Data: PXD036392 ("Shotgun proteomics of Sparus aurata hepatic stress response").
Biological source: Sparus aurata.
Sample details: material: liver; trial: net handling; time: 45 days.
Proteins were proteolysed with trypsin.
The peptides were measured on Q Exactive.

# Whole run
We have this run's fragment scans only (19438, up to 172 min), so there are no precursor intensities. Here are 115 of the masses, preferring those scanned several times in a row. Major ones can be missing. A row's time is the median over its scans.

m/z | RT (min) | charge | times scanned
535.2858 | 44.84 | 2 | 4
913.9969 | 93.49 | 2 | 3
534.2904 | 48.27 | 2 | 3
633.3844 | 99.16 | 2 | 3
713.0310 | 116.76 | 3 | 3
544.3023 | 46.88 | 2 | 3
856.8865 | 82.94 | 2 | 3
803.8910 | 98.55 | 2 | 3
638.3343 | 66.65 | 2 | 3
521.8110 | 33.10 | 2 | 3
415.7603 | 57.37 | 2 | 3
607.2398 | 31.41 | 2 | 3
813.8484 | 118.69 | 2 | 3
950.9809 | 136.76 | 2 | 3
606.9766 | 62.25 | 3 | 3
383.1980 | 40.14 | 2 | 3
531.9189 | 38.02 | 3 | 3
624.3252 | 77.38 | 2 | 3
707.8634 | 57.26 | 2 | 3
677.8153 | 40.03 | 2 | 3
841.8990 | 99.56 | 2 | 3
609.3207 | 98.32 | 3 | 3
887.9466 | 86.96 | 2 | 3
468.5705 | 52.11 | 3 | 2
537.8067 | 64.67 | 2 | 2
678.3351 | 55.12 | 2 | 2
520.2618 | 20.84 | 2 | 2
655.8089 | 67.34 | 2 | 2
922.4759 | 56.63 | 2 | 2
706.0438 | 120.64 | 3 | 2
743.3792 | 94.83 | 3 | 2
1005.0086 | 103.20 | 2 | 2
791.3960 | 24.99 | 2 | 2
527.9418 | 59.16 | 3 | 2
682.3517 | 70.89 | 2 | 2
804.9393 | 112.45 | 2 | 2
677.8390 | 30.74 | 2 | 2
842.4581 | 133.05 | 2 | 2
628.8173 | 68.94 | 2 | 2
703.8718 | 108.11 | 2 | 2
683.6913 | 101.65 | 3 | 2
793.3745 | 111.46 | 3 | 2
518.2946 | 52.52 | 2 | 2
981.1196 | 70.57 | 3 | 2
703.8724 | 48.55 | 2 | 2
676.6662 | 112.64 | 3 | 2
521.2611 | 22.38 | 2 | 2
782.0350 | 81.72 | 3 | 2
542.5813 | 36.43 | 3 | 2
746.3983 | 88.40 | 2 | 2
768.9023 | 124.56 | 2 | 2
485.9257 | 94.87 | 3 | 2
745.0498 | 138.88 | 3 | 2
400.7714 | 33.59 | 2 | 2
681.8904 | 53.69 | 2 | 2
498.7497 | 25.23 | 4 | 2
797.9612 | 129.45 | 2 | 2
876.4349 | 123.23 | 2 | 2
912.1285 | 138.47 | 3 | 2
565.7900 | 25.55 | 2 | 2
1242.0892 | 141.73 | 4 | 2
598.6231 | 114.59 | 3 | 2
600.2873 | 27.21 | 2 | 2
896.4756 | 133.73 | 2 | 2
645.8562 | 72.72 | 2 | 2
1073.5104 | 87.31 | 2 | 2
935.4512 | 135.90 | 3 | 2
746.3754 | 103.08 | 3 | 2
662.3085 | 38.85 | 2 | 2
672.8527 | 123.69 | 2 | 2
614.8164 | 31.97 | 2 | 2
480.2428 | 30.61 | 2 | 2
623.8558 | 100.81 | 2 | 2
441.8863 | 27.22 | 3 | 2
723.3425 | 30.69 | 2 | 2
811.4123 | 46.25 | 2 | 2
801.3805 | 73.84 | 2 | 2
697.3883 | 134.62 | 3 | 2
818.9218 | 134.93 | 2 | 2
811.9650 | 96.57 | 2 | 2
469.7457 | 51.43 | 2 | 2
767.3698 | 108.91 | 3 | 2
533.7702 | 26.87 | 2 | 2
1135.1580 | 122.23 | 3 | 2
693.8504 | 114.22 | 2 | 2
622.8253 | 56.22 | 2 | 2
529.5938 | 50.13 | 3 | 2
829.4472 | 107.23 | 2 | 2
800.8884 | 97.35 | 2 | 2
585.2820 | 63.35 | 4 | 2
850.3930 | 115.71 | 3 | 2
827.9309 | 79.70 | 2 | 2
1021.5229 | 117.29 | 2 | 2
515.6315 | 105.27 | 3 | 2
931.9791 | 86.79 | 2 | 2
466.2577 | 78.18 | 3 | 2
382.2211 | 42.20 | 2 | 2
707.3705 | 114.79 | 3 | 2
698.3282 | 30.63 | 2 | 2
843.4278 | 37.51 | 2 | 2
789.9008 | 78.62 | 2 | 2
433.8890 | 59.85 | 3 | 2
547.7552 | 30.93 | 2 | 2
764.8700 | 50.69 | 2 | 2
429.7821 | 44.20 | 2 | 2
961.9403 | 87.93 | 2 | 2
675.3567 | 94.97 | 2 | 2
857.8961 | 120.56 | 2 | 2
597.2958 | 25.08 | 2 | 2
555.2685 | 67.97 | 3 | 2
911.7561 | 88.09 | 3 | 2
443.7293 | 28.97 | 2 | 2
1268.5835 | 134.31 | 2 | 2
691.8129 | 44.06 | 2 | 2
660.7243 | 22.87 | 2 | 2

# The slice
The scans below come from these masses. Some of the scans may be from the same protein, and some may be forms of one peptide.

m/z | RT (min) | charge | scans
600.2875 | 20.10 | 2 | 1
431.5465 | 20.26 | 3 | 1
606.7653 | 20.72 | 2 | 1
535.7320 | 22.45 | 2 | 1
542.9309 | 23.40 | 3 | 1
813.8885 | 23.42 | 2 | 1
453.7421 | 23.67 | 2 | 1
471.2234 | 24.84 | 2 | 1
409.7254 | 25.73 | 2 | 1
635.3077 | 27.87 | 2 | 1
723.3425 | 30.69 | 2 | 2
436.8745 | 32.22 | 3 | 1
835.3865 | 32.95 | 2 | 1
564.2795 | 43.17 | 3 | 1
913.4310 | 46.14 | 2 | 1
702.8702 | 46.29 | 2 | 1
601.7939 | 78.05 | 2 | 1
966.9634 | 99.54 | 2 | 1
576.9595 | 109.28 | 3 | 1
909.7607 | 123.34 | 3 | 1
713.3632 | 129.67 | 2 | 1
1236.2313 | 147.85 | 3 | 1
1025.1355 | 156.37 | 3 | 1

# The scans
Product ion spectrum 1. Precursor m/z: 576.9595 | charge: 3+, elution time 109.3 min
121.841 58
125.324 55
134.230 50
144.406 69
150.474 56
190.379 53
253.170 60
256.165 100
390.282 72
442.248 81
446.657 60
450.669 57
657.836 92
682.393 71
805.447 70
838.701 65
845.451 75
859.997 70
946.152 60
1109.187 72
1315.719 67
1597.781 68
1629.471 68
Sequence: [Acetyl]-AGLMAGFGHYTHAVVR
Assignment confidence: 60%
From: Dimethylarginine dimethylaminohydrolase 1 (DDAH1, A0A671Y2H0), if the peptide is right
Ion assignments: {"y6": 682.393, "y7": 845.451, "y12++": 657.836, "y15-H2O": 1597.781, "a3": 256.165}

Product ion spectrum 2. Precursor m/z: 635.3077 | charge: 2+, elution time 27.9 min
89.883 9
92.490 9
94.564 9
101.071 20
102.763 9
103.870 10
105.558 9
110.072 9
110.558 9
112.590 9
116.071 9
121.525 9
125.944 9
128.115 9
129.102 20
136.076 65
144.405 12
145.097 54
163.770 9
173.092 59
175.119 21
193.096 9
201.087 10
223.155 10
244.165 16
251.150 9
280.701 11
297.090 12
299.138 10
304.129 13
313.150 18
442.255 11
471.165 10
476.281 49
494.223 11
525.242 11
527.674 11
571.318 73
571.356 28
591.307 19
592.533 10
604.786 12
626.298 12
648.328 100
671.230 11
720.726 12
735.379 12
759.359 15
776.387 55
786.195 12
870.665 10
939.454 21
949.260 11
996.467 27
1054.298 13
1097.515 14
Sequence: TATGYQGN[Deamidated]TLSR
Assignment confidence: 99%
From: Anamorsin (CIAPIN1, A0A671WKT7)
Ion assignments: {"y1": 175.119, "y4": 476.281, "y5": 591.307, "y6": 648.328, "y7": 776.387, "y8": 939.454, "y9": 996.467, "y10": 1097.515, "b2": 173.092, "b5": 494.223, "y7-NH3": 759.359, "b4-H2O": 313.150, "a2": 145.097, "prec-H2O++": 626.298, "Q immonium": 101.071, "Y immonium": 136.076}

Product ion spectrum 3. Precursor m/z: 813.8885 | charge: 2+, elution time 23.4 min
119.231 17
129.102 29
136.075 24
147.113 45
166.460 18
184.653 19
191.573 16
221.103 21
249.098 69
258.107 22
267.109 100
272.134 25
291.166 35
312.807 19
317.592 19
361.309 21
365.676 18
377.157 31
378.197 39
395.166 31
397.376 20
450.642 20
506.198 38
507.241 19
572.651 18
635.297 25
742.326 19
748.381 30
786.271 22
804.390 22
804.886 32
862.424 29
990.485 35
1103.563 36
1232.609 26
Sequence: EHQELQNLQESGSK
Assignment confidence: 99%
From: Endoplasmic reticulum transmembrane protein (A0A671XUG3)
Ion assignments: {"y1": 147.113, "y3": 291.166, "y4": 378.197, "y5": 507.241, "y6": 635.297, "y7": 748.381, "y8": 862.424, "y9": 990.485, "y10": 1103.563, "y11": 1232.609, "b2": 267.109, "b3": 395.166, "y1-H2O": 129.102, "b2-H2O": 249.098, "b3-H2O": 377.157, "b4-H2O": 506.198, "prec-H2O++": 804.886, "QE internal": 258.107}

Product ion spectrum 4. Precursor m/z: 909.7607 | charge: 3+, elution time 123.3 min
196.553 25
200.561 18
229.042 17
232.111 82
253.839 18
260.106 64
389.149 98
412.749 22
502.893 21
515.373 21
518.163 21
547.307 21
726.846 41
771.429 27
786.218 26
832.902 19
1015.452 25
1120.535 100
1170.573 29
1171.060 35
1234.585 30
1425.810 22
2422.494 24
Sequence: C[Carbamidomethyl]VEVPIVSFEDC[Carbamidomethyl]DRSYPGLITDR
Assignment confidence: 90%
From: trypsin (LOC115566650, A0A671WIX1)
Ion assignments: {"y7": 771.429, "y12++": 726.846, "y17++": 1015.452, "y19++": 1120.535, "y21++": 1234.585, "b2": 260.106, "b3": 389.149, "a2": 232.111}

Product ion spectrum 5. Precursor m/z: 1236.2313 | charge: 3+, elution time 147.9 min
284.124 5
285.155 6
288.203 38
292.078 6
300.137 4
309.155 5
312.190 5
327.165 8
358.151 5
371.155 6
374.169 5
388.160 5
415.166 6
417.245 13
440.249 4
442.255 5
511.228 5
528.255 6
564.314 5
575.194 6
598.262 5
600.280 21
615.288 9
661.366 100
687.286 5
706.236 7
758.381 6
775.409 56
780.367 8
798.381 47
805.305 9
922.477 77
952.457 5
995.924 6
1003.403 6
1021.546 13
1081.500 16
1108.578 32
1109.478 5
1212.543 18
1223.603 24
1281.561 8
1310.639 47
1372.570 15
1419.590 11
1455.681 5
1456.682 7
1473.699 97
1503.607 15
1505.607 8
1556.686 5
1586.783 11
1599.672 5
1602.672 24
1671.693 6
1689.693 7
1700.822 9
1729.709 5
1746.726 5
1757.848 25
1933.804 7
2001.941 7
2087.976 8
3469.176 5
Sequence: LPTQC[Carbamidomethyl]PTPGEMC[Carbamidomethyl]MVSGW[Oxidation]GNIYSDSVFNPFELR at M+1
Assignment confidence: 65%
Lower-ranked matches: LPTQC[Carbamidomethyl]PTPGEMC[Carbamidomethyl]M[Oxidation]VSGWGNIYSDSVFNPFELR at M+1 25%
The fragments leave the site open.
From: trypsin (LOC115566650, A0A671WIX1)
Ion assignments under the best match: {"y2": 288.203, "y3": 417.245, "y4": 564.314, "y5": 661.366, "y6": 775.409, "y7": 922.477, "y8": 1021.546, "y9": 1108.578, "y10": 1223.603, "y11": 1310.639, "y12": 1473.699, "y13": 1586.783, "y14": 1700.822, "y15": 1757.848, "b3": 312.190, "b4": 440.249, "b5": 600.280, "b7": 798.381, "b9": 952.457, "b10": 1081.500, "b11": 1212.543, "b12": 1372.570, "b13": 1503.607, "b14": 1602.672, "b16": 1746.726, "y6-NH3": 758.381, "y12-H2O": 1455.681, "y12-NH3": 1456.682, "b7-H2O": 780.367, "b15-H2O": 1671.693, "b16-NH3": 1729.709, "PGE internal": 284.124, "GNI internal": 285.155, "MC[Carbamidomethyl] internal": 292.078, "PTQ-H2O internal": 309.155, "PTQ internal": 327.165, "PFE internal": 374.169, "PGEM internal": 415.166, "PGEMC[Carbamidomethyl] internal": 575.194, "PGEMC[Carbamidomethyl]M internal": 706.236}

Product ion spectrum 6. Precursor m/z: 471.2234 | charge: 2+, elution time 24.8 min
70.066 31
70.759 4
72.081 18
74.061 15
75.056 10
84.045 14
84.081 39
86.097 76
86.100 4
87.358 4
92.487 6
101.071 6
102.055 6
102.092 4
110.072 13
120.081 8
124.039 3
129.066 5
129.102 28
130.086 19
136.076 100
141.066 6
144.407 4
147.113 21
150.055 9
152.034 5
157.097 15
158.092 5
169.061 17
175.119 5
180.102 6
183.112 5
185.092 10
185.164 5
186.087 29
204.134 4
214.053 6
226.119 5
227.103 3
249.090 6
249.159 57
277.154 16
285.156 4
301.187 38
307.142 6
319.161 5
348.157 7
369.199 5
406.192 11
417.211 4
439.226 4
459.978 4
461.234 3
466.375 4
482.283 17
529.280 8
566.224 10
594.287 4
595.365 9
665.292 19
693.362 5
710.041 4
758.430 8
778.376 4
Sequence: YLVC[Carbamidomethyl]SGDK
Assignment confidence: 99%
From: Transducin beta like 2 (TBL2, A0A671YB65)
Ion assignments: {"y1": 147.113, "y3": 319.161, "y4": 406.192, "y5": 566.224, "y6": 665.292, "y7": 778.376, "b2": 277.154, "y1-H2O": 129.102, "y1-NH3": 130.086, "a2": 249.159, "V immonium": 72.081, "K-NH3 immonium": 84.081, "L/I immonium": 86.097, "Y immonium": 136.076}
Looks chimeric with: SPYLIHGR (2+), giving y1 175.119, b2 185.092, b3 348.157, y3 369.199, y4 482.283, y5 595.365, y6 758.430

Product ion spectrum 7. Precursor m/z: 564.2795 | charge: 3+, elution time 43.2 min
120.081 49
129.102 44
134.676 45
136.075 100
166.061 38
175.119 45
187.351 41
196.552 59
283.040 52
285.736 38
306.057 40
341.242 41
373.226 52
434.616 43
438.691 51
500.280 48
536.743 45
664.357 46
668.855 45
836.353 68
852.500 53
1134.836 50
Sequence: no confident match

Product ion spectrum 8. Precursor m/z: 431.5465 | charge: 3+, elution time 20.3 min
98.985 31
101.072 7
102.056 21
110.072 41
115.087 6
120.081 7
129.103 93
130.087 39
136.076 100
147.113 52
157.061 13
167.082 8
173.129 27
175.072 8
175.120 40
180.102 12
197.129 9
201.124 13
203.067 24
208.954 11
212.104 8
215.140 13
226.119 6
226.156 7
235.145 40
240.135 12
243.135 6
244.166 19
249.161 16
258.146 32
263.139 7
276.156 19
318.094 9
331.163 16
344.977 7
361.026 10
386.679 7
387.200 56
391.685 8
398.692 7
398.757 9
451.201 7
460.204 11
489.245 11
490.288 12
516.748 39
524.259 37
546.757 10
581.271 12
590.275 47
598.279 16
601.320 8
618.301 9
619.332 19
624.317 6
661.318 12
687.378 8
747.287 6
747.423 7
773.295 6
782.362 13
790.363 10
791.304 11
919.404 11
Sequence: LSDDDKETIEK
Assignment confidence: 99%
From: Endoplasmic reticulum chaperone BIP (HSPA5, A0A671V0X6)
Ion assignments: {"y1": 147.113, "y2": 276.156, "y4": 490.288, "y5": 619.332, "y6": 747.423, "y8++": 489.245, "y9++": 546.757, "y10++": 590.275, "b2": 201.124, "y1-H2O": 129.103, "y1-NH3": 130.087, "y2-H2O": 258.146, "y5-H2O": 601.320, "y10-H2O++": 581.271, "a2": 173.129, "SDD internal": 318.094, "E immonium": 102.056}

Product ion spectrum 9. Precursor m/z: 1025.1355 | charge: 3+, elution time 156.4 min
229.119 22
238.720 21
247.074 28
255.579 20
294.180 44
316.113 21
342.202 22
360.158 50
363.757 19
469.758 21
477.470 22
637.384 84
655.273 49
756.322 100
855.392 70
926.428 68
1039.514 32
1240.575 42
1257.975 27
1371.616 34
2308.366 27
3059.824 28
Sequence: MDLIDLEDETIDAEVMNSLAVTMDDFK
Assignment confidence: 90%
From: Transitional endoplasmic reticulum ATPase (VCP, A0A671VWG5)
Ion assignments: {"y2": 294.180, "y5": 655.273, "y6": 756.322, "y7": 855.392, "y8": 926.428, "y9": 1039.514, "y11": 1240.575, "y12": 1371.616, "b2": 247.074, "b3": 360.158, "DL internal": 229.119, "DAE internal": 316.113, "DLI internal": 342.202}

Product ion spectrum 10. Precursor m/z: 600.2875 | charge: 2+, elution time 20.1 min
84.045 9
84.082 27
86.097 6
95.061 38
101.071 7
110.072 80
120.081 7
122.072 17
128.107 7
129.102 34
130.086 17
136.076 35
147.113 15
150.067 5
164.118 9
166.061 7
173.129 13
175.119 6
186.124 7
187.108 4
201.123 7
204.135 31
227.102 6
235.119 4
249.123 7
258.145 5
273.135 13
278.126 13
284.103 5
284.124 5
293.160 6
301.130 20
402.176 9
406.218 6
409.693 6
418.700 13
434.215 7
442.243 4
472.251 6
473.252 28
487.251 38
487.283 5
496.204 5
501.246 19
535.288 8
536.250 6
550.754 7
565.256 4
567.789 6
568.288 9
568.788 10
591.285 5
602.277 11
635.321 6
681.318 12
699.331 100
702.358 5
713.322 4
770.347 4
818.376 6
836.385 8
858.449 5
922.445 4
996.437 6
Sequence: VTYHPDGPEGK
Assignment confidence: 99%
From: Lysine--tRNA ligase (KARS1, A0A671XL88)
Ion assignments: {"y1": 147.113, "y2": 204.135, "y5": 487.251, "y6": 602.277, "y7": 699.331, "y8": 836.385, "y8++": 418.700, "y10++": 550.754, "b2": 201.123, "b4": 501.246, "b6": 713.322, "b7": 770.347, "b9": 996.437, "y1-H2O": 129.102, "y1-NH3": 130.086, "y2-H2O": 186.124, "y2-NH3": 187.108, "y7-H2O": 681.318, "y8-H2O": 818.376, "y8-H2O++": 409.693, "a2": 173.129, "a4": 473.252, "prec-H2O++": 591.285, "PE internal": 227.102, "HP internal": 235.119, "YH-CO internal": 273.135, "GPE internal": 284.124, "YH internal": 301.130, "TYH internal": 402.176, "PDGPE internal": 496.204, "E-H2O immonium": 84.045, "K-NH3 immonium": 84.082, "H immonium": 110.072, "Y immonium": 136.076}

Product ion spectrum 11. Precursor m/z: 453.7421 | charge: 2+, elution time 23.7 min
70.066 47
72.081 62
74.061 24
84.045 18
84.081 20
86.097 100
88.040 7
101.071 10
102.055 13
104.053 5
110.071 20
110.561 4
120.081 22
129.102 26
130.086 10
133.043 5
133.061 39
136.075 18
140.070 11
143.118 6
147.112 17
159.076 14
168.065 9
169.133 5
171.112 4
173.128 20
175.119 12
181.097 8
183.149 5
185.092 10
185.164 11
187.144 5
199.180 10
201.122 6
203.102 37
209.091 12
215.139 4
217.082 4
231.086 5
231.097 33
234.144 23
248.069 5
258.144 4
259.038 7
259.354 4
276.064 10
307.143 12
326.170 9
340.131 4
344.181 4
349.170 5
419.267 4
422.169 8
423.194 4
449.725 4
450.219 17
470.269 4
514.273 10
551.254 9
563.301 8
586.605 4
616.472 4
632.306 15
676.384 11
Sequence: TEIITDSK
Assignment confidence: 99%
From: Tyrosine 3-monooxygenase/tryptophan 5-monooxygenase activation protein, beta polypeptide like (LOC115567184, A0A671V5M6)
Ion assignments: {"y1": 147.112, "y2": 234.144, "y3": 349.170, "y4": 450.219, "y5": 563.301, "y6": 676.384, "b2": 231.097, "b3": 344.181, "y1-H2O": 129.102, "y1-NH3": 130.086, "b3-H2O": 326.170, "a1": 74.061, "a2": 203.102, "E-H2O immonium": 84.045, "K-NH3 immonium": 84.081, "L/I immonium": 86.097, "D immonium": 88.040, "E immonium": 102.055}

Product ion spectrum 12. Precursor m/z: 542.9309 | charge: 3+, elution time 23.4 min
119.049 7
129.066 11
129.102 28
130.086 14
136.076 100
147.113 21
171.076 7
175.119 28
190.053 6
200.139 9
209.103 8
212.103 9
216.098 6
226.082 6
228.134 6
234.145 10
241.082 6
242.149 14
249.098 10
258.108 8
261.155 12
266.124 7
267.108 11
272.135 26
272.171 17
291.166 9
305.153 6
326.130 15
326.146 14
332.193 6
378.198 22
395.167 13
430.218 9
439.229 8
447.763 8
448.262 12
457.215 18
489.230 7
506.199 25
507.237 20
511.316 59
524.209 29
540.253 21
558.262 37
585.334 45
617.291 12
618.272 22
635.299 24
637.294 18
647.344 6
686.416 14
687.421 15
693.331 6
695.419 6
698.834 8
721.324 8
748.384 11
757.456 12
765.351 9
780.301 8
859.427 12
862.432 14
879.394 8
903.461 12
Same neutral mass as scan 3, at another charge and at about the same time. The peaks in common include that scan's b3, y1, y3, y4, y5, y6, y7 and y8.
Sequence: EHQELQNLQESGSK
Assignment confidence: 99%
From: Endoplasmic reticulum transmembrane protein (A0A671XUG3)
Ion assignments: {"y1": 147.113, "y2": 234.145, "y3": 291.166, "y4": 378.198, "y5": 507.237, "y6": 635.299, "y7": 748.384, "y8": 862.432, "b2": 267.108, "b3": 395.167, "b4": 524.209, "b5": 637.294, "b6": 765.351, "b7": 879.394, "y1-H2O": 129.102, "y1-NH3": 130.086, "y5-H2O": 489.230, "y6-H2O": 617.291, "y6-NH3": 618.272, "b2-H2O": 249.098, "b4-H2O": 506.199}

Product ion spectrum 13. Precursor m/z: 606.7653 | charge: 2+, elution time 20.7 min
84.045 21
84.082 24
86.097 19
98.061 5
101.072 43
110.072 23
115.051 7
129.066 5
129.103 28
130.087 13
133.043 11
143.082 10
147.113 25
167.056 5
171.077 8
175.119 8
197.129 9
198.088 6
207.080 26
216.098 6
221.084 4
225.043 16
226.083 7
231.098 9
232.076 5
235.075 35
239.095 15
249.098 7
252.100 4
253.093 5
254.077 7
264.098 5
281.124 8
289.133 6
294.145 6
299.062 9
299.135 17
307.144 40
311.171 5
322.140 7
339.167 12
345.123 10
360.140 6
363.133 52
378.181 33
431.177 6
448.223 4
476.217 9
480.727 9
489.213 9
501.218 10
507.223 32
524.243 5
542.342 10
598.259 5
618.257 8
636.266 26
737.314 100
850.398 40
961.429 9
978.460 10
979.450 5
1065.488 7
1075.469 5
Sequence: M[Oxidation]SQITEEAC[Carbamidomethyl]K
Assignment confidence: 99%
From: Zgc:162297 (zgc:162297, A0A671U2T2)
Ion assignments: {"y1": 147.113, "y2": 307.144, "y3": 378.181, "y4": 507.223, "y5": 636.266, "y6": 737.314, "y7": 850.398, "y8": 978.460, "y9": 1065.488, "b2": 235.075, "b3": 363.133, "b4": 476.217, "y1-H2O": 129.103, "y1-NH3": 130.087, "y2-H2O": 289.133, "y4-H2O": 489.213, "y5-H2O": 618.257, "y8-NH3": 961.429, "y8-H2O++": 480.727, "y9-H2O++": 524.243, "b2-CH4SO": 171.077, "b3-CH4SO": 299.135, "b3-H2O": 345.123, "a2": 207.080, "a4": 448.223, "SQ-H2O internal": 198.088, "SQ internal": 216.098, "TE internal": 231.098, "AC[Carbamidomethyl] internal": 232.076, "TEE internal": 360.140, "TEEA internal": 431.177, "E-H2O immonium": 84.045, "K-NH3 immonium": 84.082, "L/I immonium": 86.097, "Q immonium": 101.072, "C(cam) immonium": 133.043}

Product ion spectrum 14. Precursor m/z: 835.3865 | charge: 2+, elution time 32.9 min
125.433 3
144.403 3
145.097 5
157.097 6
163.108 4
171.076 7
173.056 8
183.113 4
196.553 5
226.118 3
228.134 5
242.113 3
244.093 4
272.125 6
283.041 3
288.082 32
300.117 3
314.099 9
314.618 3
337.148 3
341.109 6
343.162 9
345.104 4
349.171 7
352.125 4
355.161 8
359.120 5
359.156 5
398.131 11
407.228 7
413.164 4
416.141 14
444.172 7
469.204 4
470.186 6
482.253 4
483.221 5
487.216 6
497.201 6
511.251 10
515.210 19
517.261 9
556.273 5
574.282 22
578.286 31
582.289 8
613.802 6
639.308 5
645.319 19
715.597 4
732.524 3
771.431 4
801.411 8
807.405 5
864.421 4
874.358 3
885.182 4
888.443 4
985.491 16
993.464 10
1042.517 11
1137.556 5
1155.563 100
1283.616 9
Sequence: no peptide assigned

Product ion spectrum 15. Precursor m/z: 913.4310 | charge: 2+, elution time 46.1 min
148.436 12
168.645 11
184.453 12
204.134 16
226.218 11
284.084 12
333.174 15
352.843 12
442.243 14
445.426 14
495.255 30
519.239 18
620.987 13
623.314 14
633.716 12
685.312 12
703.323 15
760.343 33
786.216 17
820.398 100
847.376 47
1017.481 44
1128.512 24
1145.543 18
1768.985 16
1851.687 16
Sequence: GEPGPSGVQGLSGPSGEEGK
Assignment confidence: 90%
From: Collagen, type I, alpha 1b (COL1A1, A0A671YFV1)
Ion assignments: {"y2": 204.134, "y3": 333.174, "y5": 519.239, "y7": 703.323, "y8": 760.343, "y9": 847.376, "y11": 1017.481, "y12": 1145.543, "y18++": 820.398, "y7-H2O": 685.312, "y12-NH3": 1128.512, "PGPSGV internal": 495.255}

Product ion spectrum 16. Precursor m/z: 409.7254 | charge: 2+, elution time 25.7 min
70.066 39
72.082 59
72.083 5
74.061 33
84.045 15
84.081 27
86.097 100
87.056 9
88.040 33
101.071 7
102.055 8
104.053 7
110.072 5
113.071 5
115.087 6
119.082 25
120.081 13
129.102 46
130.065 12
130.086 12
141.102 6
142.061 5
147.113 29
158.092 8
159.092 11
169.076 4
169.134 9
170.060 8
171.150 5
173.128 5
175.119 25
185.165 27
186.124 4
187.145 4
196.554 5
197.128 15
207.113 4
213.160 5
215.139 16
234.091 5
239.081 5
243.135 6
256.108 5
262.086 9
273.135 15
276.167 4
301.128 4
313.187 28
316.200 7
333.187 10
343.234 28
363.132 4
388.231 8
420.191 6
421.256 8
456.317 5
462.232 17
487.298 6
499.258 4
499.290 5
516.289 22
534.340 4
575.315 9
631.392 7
Sequence: TC[Carbamidomethyl]TLPVK
Assignment confidence: 85%
From: Regulator of chromosome condensation 1 (RCC1, A0A671W5U6)
Ion assignments: {"y1": 147.113, "y3": 343.234, "y4": 456.317, "b2": 262.086, "b3": 363.132, "y1-H2O": 129.102, "y1-NH3": 130.086, "a1": 74.061, "a2": 234.091, "P immonium": 70.066, "V immonium": 72.082, "K-NH3 immonium": 84.081, "L/I immonium": 86.097}

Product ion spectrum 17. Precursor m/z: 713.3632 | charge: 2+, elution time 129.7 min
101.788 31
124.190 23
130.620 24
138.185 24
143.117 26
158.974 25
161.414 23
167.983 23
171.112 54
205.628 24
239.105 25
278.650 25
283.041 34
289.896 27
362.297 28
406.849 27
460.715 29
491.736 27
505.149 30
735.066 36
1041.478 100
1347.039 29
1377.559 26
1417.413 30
Sequence: GILTPNFMEFTR
Assignment confidence: 60%
From: ATP-dependent (S)-NAD(P)H-hydrate dehydratase (NAXD, A0A671WA51), if the peptide is right
Ion assignments: {"y8": 1041.478, "b2": 171.112, "a2": 143.117}

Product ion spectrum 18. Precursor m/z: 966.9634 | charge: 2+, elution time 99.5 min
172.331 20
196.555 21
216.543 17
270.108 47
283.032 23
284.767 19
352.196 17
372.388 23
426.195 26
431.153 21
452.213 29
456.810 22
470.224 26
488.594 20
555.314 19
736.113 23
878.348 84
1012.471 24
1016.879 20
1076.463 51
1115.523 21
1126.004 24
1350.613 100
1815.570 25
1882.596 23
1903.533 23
Sequence: PGDTVIPLYVPQC[Carbamidomethyl]GEC[Carbamidomethyl]K
Assignment confidence: 90%
From: Alcohol dehydrogenase class-3 (P79896)
Ion assignments: {"y7": 878.348, "y11": 1350.613, "b3": 270.108, "b5": 470.224, "b5-H2O": 452.213}

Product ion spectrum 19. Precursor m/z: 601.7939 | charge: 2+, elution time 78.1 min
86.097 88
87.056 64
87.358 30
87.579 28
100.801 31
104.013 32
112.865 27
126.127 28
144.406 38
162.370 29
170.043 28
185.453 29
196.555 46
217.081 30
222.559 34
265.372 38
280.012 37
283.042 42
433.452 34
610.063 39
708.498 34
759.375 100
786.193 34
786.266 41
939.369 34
Sequence: DTNIPSDVWR
Assignment confidence: 60%
From: Methionine--tRNA ligase, cytoplasmic (MARS1, A0A671Y775), if the peptide is right
Ion assignments: {"y6": 759.375, "b2": 217.081, "L/I immonium": 86.097, "N immonium": 87.056}

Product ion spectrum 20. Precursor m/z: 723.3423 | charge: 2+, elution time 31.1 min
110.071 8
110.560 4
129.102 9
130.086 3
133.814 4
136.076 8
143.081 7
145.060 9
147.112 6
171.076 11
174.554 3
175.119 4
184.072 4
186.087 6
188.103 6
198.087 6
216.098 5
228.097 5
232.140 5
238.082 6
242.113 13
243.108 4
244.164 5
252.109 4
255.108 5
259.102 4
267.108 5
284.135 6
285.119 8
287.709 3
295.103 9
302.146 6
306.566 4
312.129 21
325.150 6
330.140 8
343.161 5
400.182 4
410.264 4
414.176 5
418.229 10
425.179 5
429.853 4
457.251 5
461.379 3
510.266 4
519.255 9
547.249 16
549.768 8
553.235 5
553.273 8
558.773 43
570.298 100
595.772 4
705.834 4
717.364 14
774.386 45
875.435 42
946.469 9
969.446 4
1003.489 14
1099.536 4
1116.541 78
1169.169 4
Sequence: GGAGSP[Oxidation]GATGFP[Oxidation]GPAGR
Assignment confidence: 75%
From: Collagen, type I, alpha 1b (COL1A1, A0A671YFV1), if the peptide is right
Ion assignments: {"y1": 175.119, "y2": 232.140, "y5": 457.251, "y6": 570.298, "y7": 717.364, "y8": 774.386, "y9": 875.435, "y10": 946.469, "y11": 1003.489, "y12": 1116.541, "y12++": 558.773, "b3": 186.087, "b4": 243.108, "b5": 330.140, "y6-NH3": 553.273, "y12-H2O++": 549.768, "b5-H2O": 312.129, "b6-H2O": 425.179, "b8-H2O": 553.235, "a5": 302.146, "P[Oxidation]G-CO internal": 143.081, "GS internal": 145.060, "P[Oxidation]G internal": 171.076, "AGS-H2O internal": 198.087, "AGS internal": 216.098, "P[Oxidation]GA internal": 242.113, "P[Oxidation]GAT internal": 343.161, "P[Oxidation]GATG internal": 400.182, "P[Oxidation]GATGF internal": 547.249}

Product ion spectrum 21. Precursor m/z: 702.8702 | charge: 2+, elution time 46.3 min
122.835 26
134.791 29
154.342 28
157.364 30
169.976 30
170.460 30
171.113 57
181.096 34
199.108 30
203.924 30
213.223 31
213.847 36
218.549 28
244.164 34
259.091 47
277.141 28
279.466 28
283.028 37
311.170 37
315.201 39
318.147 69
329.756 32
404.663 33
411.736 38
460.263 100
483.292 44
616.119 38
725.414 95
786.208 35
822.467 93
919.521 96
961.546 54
Sequence: GLWERAQEFLR
Assignment confidence: 35%
Lower-ranked matches: ESAPTPPPPSSLPK 20%
Another sequence also explains some of the peaks.
From: Suppressor of cancer cell invasion (SCAI, A0A671XV98), if the peptide is right
Ion assignments under the best match: {"y7": 919.521, "y7++": 460.263, "b2": 171.113}

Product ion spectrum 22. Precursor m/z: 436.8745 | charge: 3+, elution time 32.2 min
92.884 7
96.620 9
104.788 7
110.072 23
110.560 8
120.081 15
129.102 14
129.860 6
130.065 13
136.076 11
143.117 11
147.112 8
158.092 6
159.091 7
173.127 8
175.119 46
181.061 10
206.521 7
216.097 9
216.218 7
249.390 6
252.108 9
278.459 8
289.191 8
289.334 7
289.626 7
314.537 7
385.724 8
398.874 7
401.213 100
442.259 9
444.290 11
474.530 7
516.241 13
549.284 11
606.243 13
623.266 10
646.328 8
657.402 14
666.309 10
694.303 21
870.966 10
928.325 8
Sequence: GGHWANAVDPER
Assignment confidence: 99%
From: Zgc:162297 (zgc:162297, A0A671U2T2)
Ion assignments: {"y1": 175.119, "y3": 401.213, "y4": 516.241, "b3": 252.108, "b6": 623.266, "b7": 694.303, "y1-NH3": 158.092, "b6-NH3": 606.243, "a7": 666.309, "H immonium": 110.072, "W immonium": 159.091}

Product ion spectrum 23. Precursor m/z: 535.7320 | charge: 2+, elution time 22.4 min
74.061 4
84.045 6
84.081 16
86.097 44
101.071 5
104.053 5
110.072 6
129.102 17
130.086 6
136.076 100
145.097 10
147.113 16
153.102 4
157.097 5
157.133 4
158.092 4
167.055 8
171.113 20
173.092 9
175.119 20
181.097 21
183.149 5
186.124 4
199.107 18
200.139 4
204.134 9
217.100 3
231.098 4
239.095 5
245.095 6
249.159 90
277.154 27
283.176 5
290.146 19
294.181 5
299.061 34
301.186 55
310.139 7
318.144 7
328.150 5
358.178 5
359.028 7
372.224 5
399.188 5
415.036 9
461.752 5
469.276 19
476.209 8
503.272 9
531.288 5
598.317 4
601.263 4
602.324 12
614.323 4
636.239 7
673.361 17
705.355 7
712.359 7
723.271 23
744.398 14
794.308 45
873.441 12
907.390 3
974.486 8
Sequence: YLASC[Carbamidomethyl]ADDR
Assignment confidence: 99%
From: Transducin beta like 2 (TBL2, A0A671YB65)
Ion assignments: {"y1": 175.119, "y2": 290.146, "y4": 476.209, "y5": 636.239, "y6": 723.271, "y7": 794.308, "y8": 907.390, "b2": 277.154, "y1-NH3": 158.092, "a2": 249.159, "L/I immonium": 86.097, "Y immonium": 136.076}

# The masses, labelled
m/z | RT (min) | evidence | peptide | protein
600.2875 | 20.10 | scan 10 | VTYHPDGPEGK | KARS1
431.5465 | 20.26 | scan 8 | LSDDDKETIEK | HSPA5
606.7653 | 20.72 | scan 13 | M[Oxidation]SQITEEAC[Carbamidomethyl]K | Zgc:162297 (A0A671U2T2)
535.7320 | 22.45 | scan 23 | YLASC[Carbamidomethyl]ADDR | TBL2
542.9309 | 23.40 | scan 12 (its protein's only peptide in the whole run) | EHQELQNLQESGSK | Endoplasmic reticulum transmembrane protein (A0A671XUG3) (rests on one peptide)
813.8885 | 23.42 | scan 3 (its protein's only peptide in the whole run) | EHQELQNLQESGSK | Endoplasmic reticulum transmembrane protein (A0A671XUG3) (rests on one peptide)
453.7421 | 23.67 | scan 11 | TEIITDSK | Tyrosine 3-monooxygenase/tryptophan 5-monooxygenase activation protein, beta polypeptide like (A0A671V5M6)
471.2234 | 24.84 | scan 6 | YLVC[Carbamidomethyl]SGDK | TBL2
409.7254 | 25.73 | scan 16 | TC[Carbamidomethyl]TLPVK | RCC1
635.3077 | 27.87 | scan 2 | TATGYQGN[Deamidated]TLSR | CIAPIN1
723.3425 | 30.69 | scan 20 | GGAGSP[Oxidation]GATGFP[Oxidation]GPAGR (uncertain) | COL1A1, if the peptide is right
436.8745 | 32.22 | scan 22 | GGHWANAVDPER | Zgc:162297 (A0A671U2T2)
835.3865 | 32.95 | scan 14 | no label | -
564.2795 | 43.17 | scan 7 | no label | -
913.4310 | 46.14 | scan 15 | GEPGPSGVQGLSGPSGEEGK | COL1A1
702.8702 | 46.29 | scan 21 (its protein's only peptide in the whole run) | GLWERAQEFLR (only a guess) | SCAI, if the peptide is right (rests on one peptide)
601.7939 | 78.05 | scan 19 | DTNIPSDVWR (uncertain) | MARS1, if the peptide is right
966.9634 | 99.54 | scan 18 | PGDTVIPLYVPQC[Carbamidomethyl]GEC[Carbamidomethyl]K | Alcohol dehydrogenase class-3 (P79896)
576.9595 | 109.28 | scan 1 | [Acetyl]-AGLMAGFGHYTHAVVR (uncertain) | DDAH1, if the peptide is right
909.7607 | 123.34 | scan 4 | C[Carbamidomethyl]VEVPIVSFEDC[Carbamidomethyl]DRSYPGLITDR | trypsin (A0A671WIX1)
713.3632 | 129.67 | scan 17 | GILTPNFMEFTR (uncertain) | NAXD, if the peptide is right
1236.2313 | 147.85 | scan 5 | LPTQC[Carbamidomethyl]PTPGEMC[Carbamidomethyl]MVSGW[Oxidation]GNIYSDSVFNPFELR at M+1 (site uncertain) | trypsin (A0A671WIX1)
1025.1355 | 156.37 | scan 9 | MDLIDLEDETIDAEVMNSLAVTMDDFK | VCP

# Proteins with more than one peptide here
- Scans 4 and 5: 2 peptides of trypsin (LOC115566650, A0A671WIX1). These scans cover residues 128-182 of its 247 residues.
- Scans 6 and 23: 2 peptides of Transducin beta like 2 (TBL2, A0A671YB65). These scans cover residues 100-108 and 380-387 of its 441 residues.
- Scans 13 and 22: 2 peptides of Zgc:162297 (zgc:162297, A0A671U2T2). These scans cover residues 33-42 and 244-255 of its 268 residues.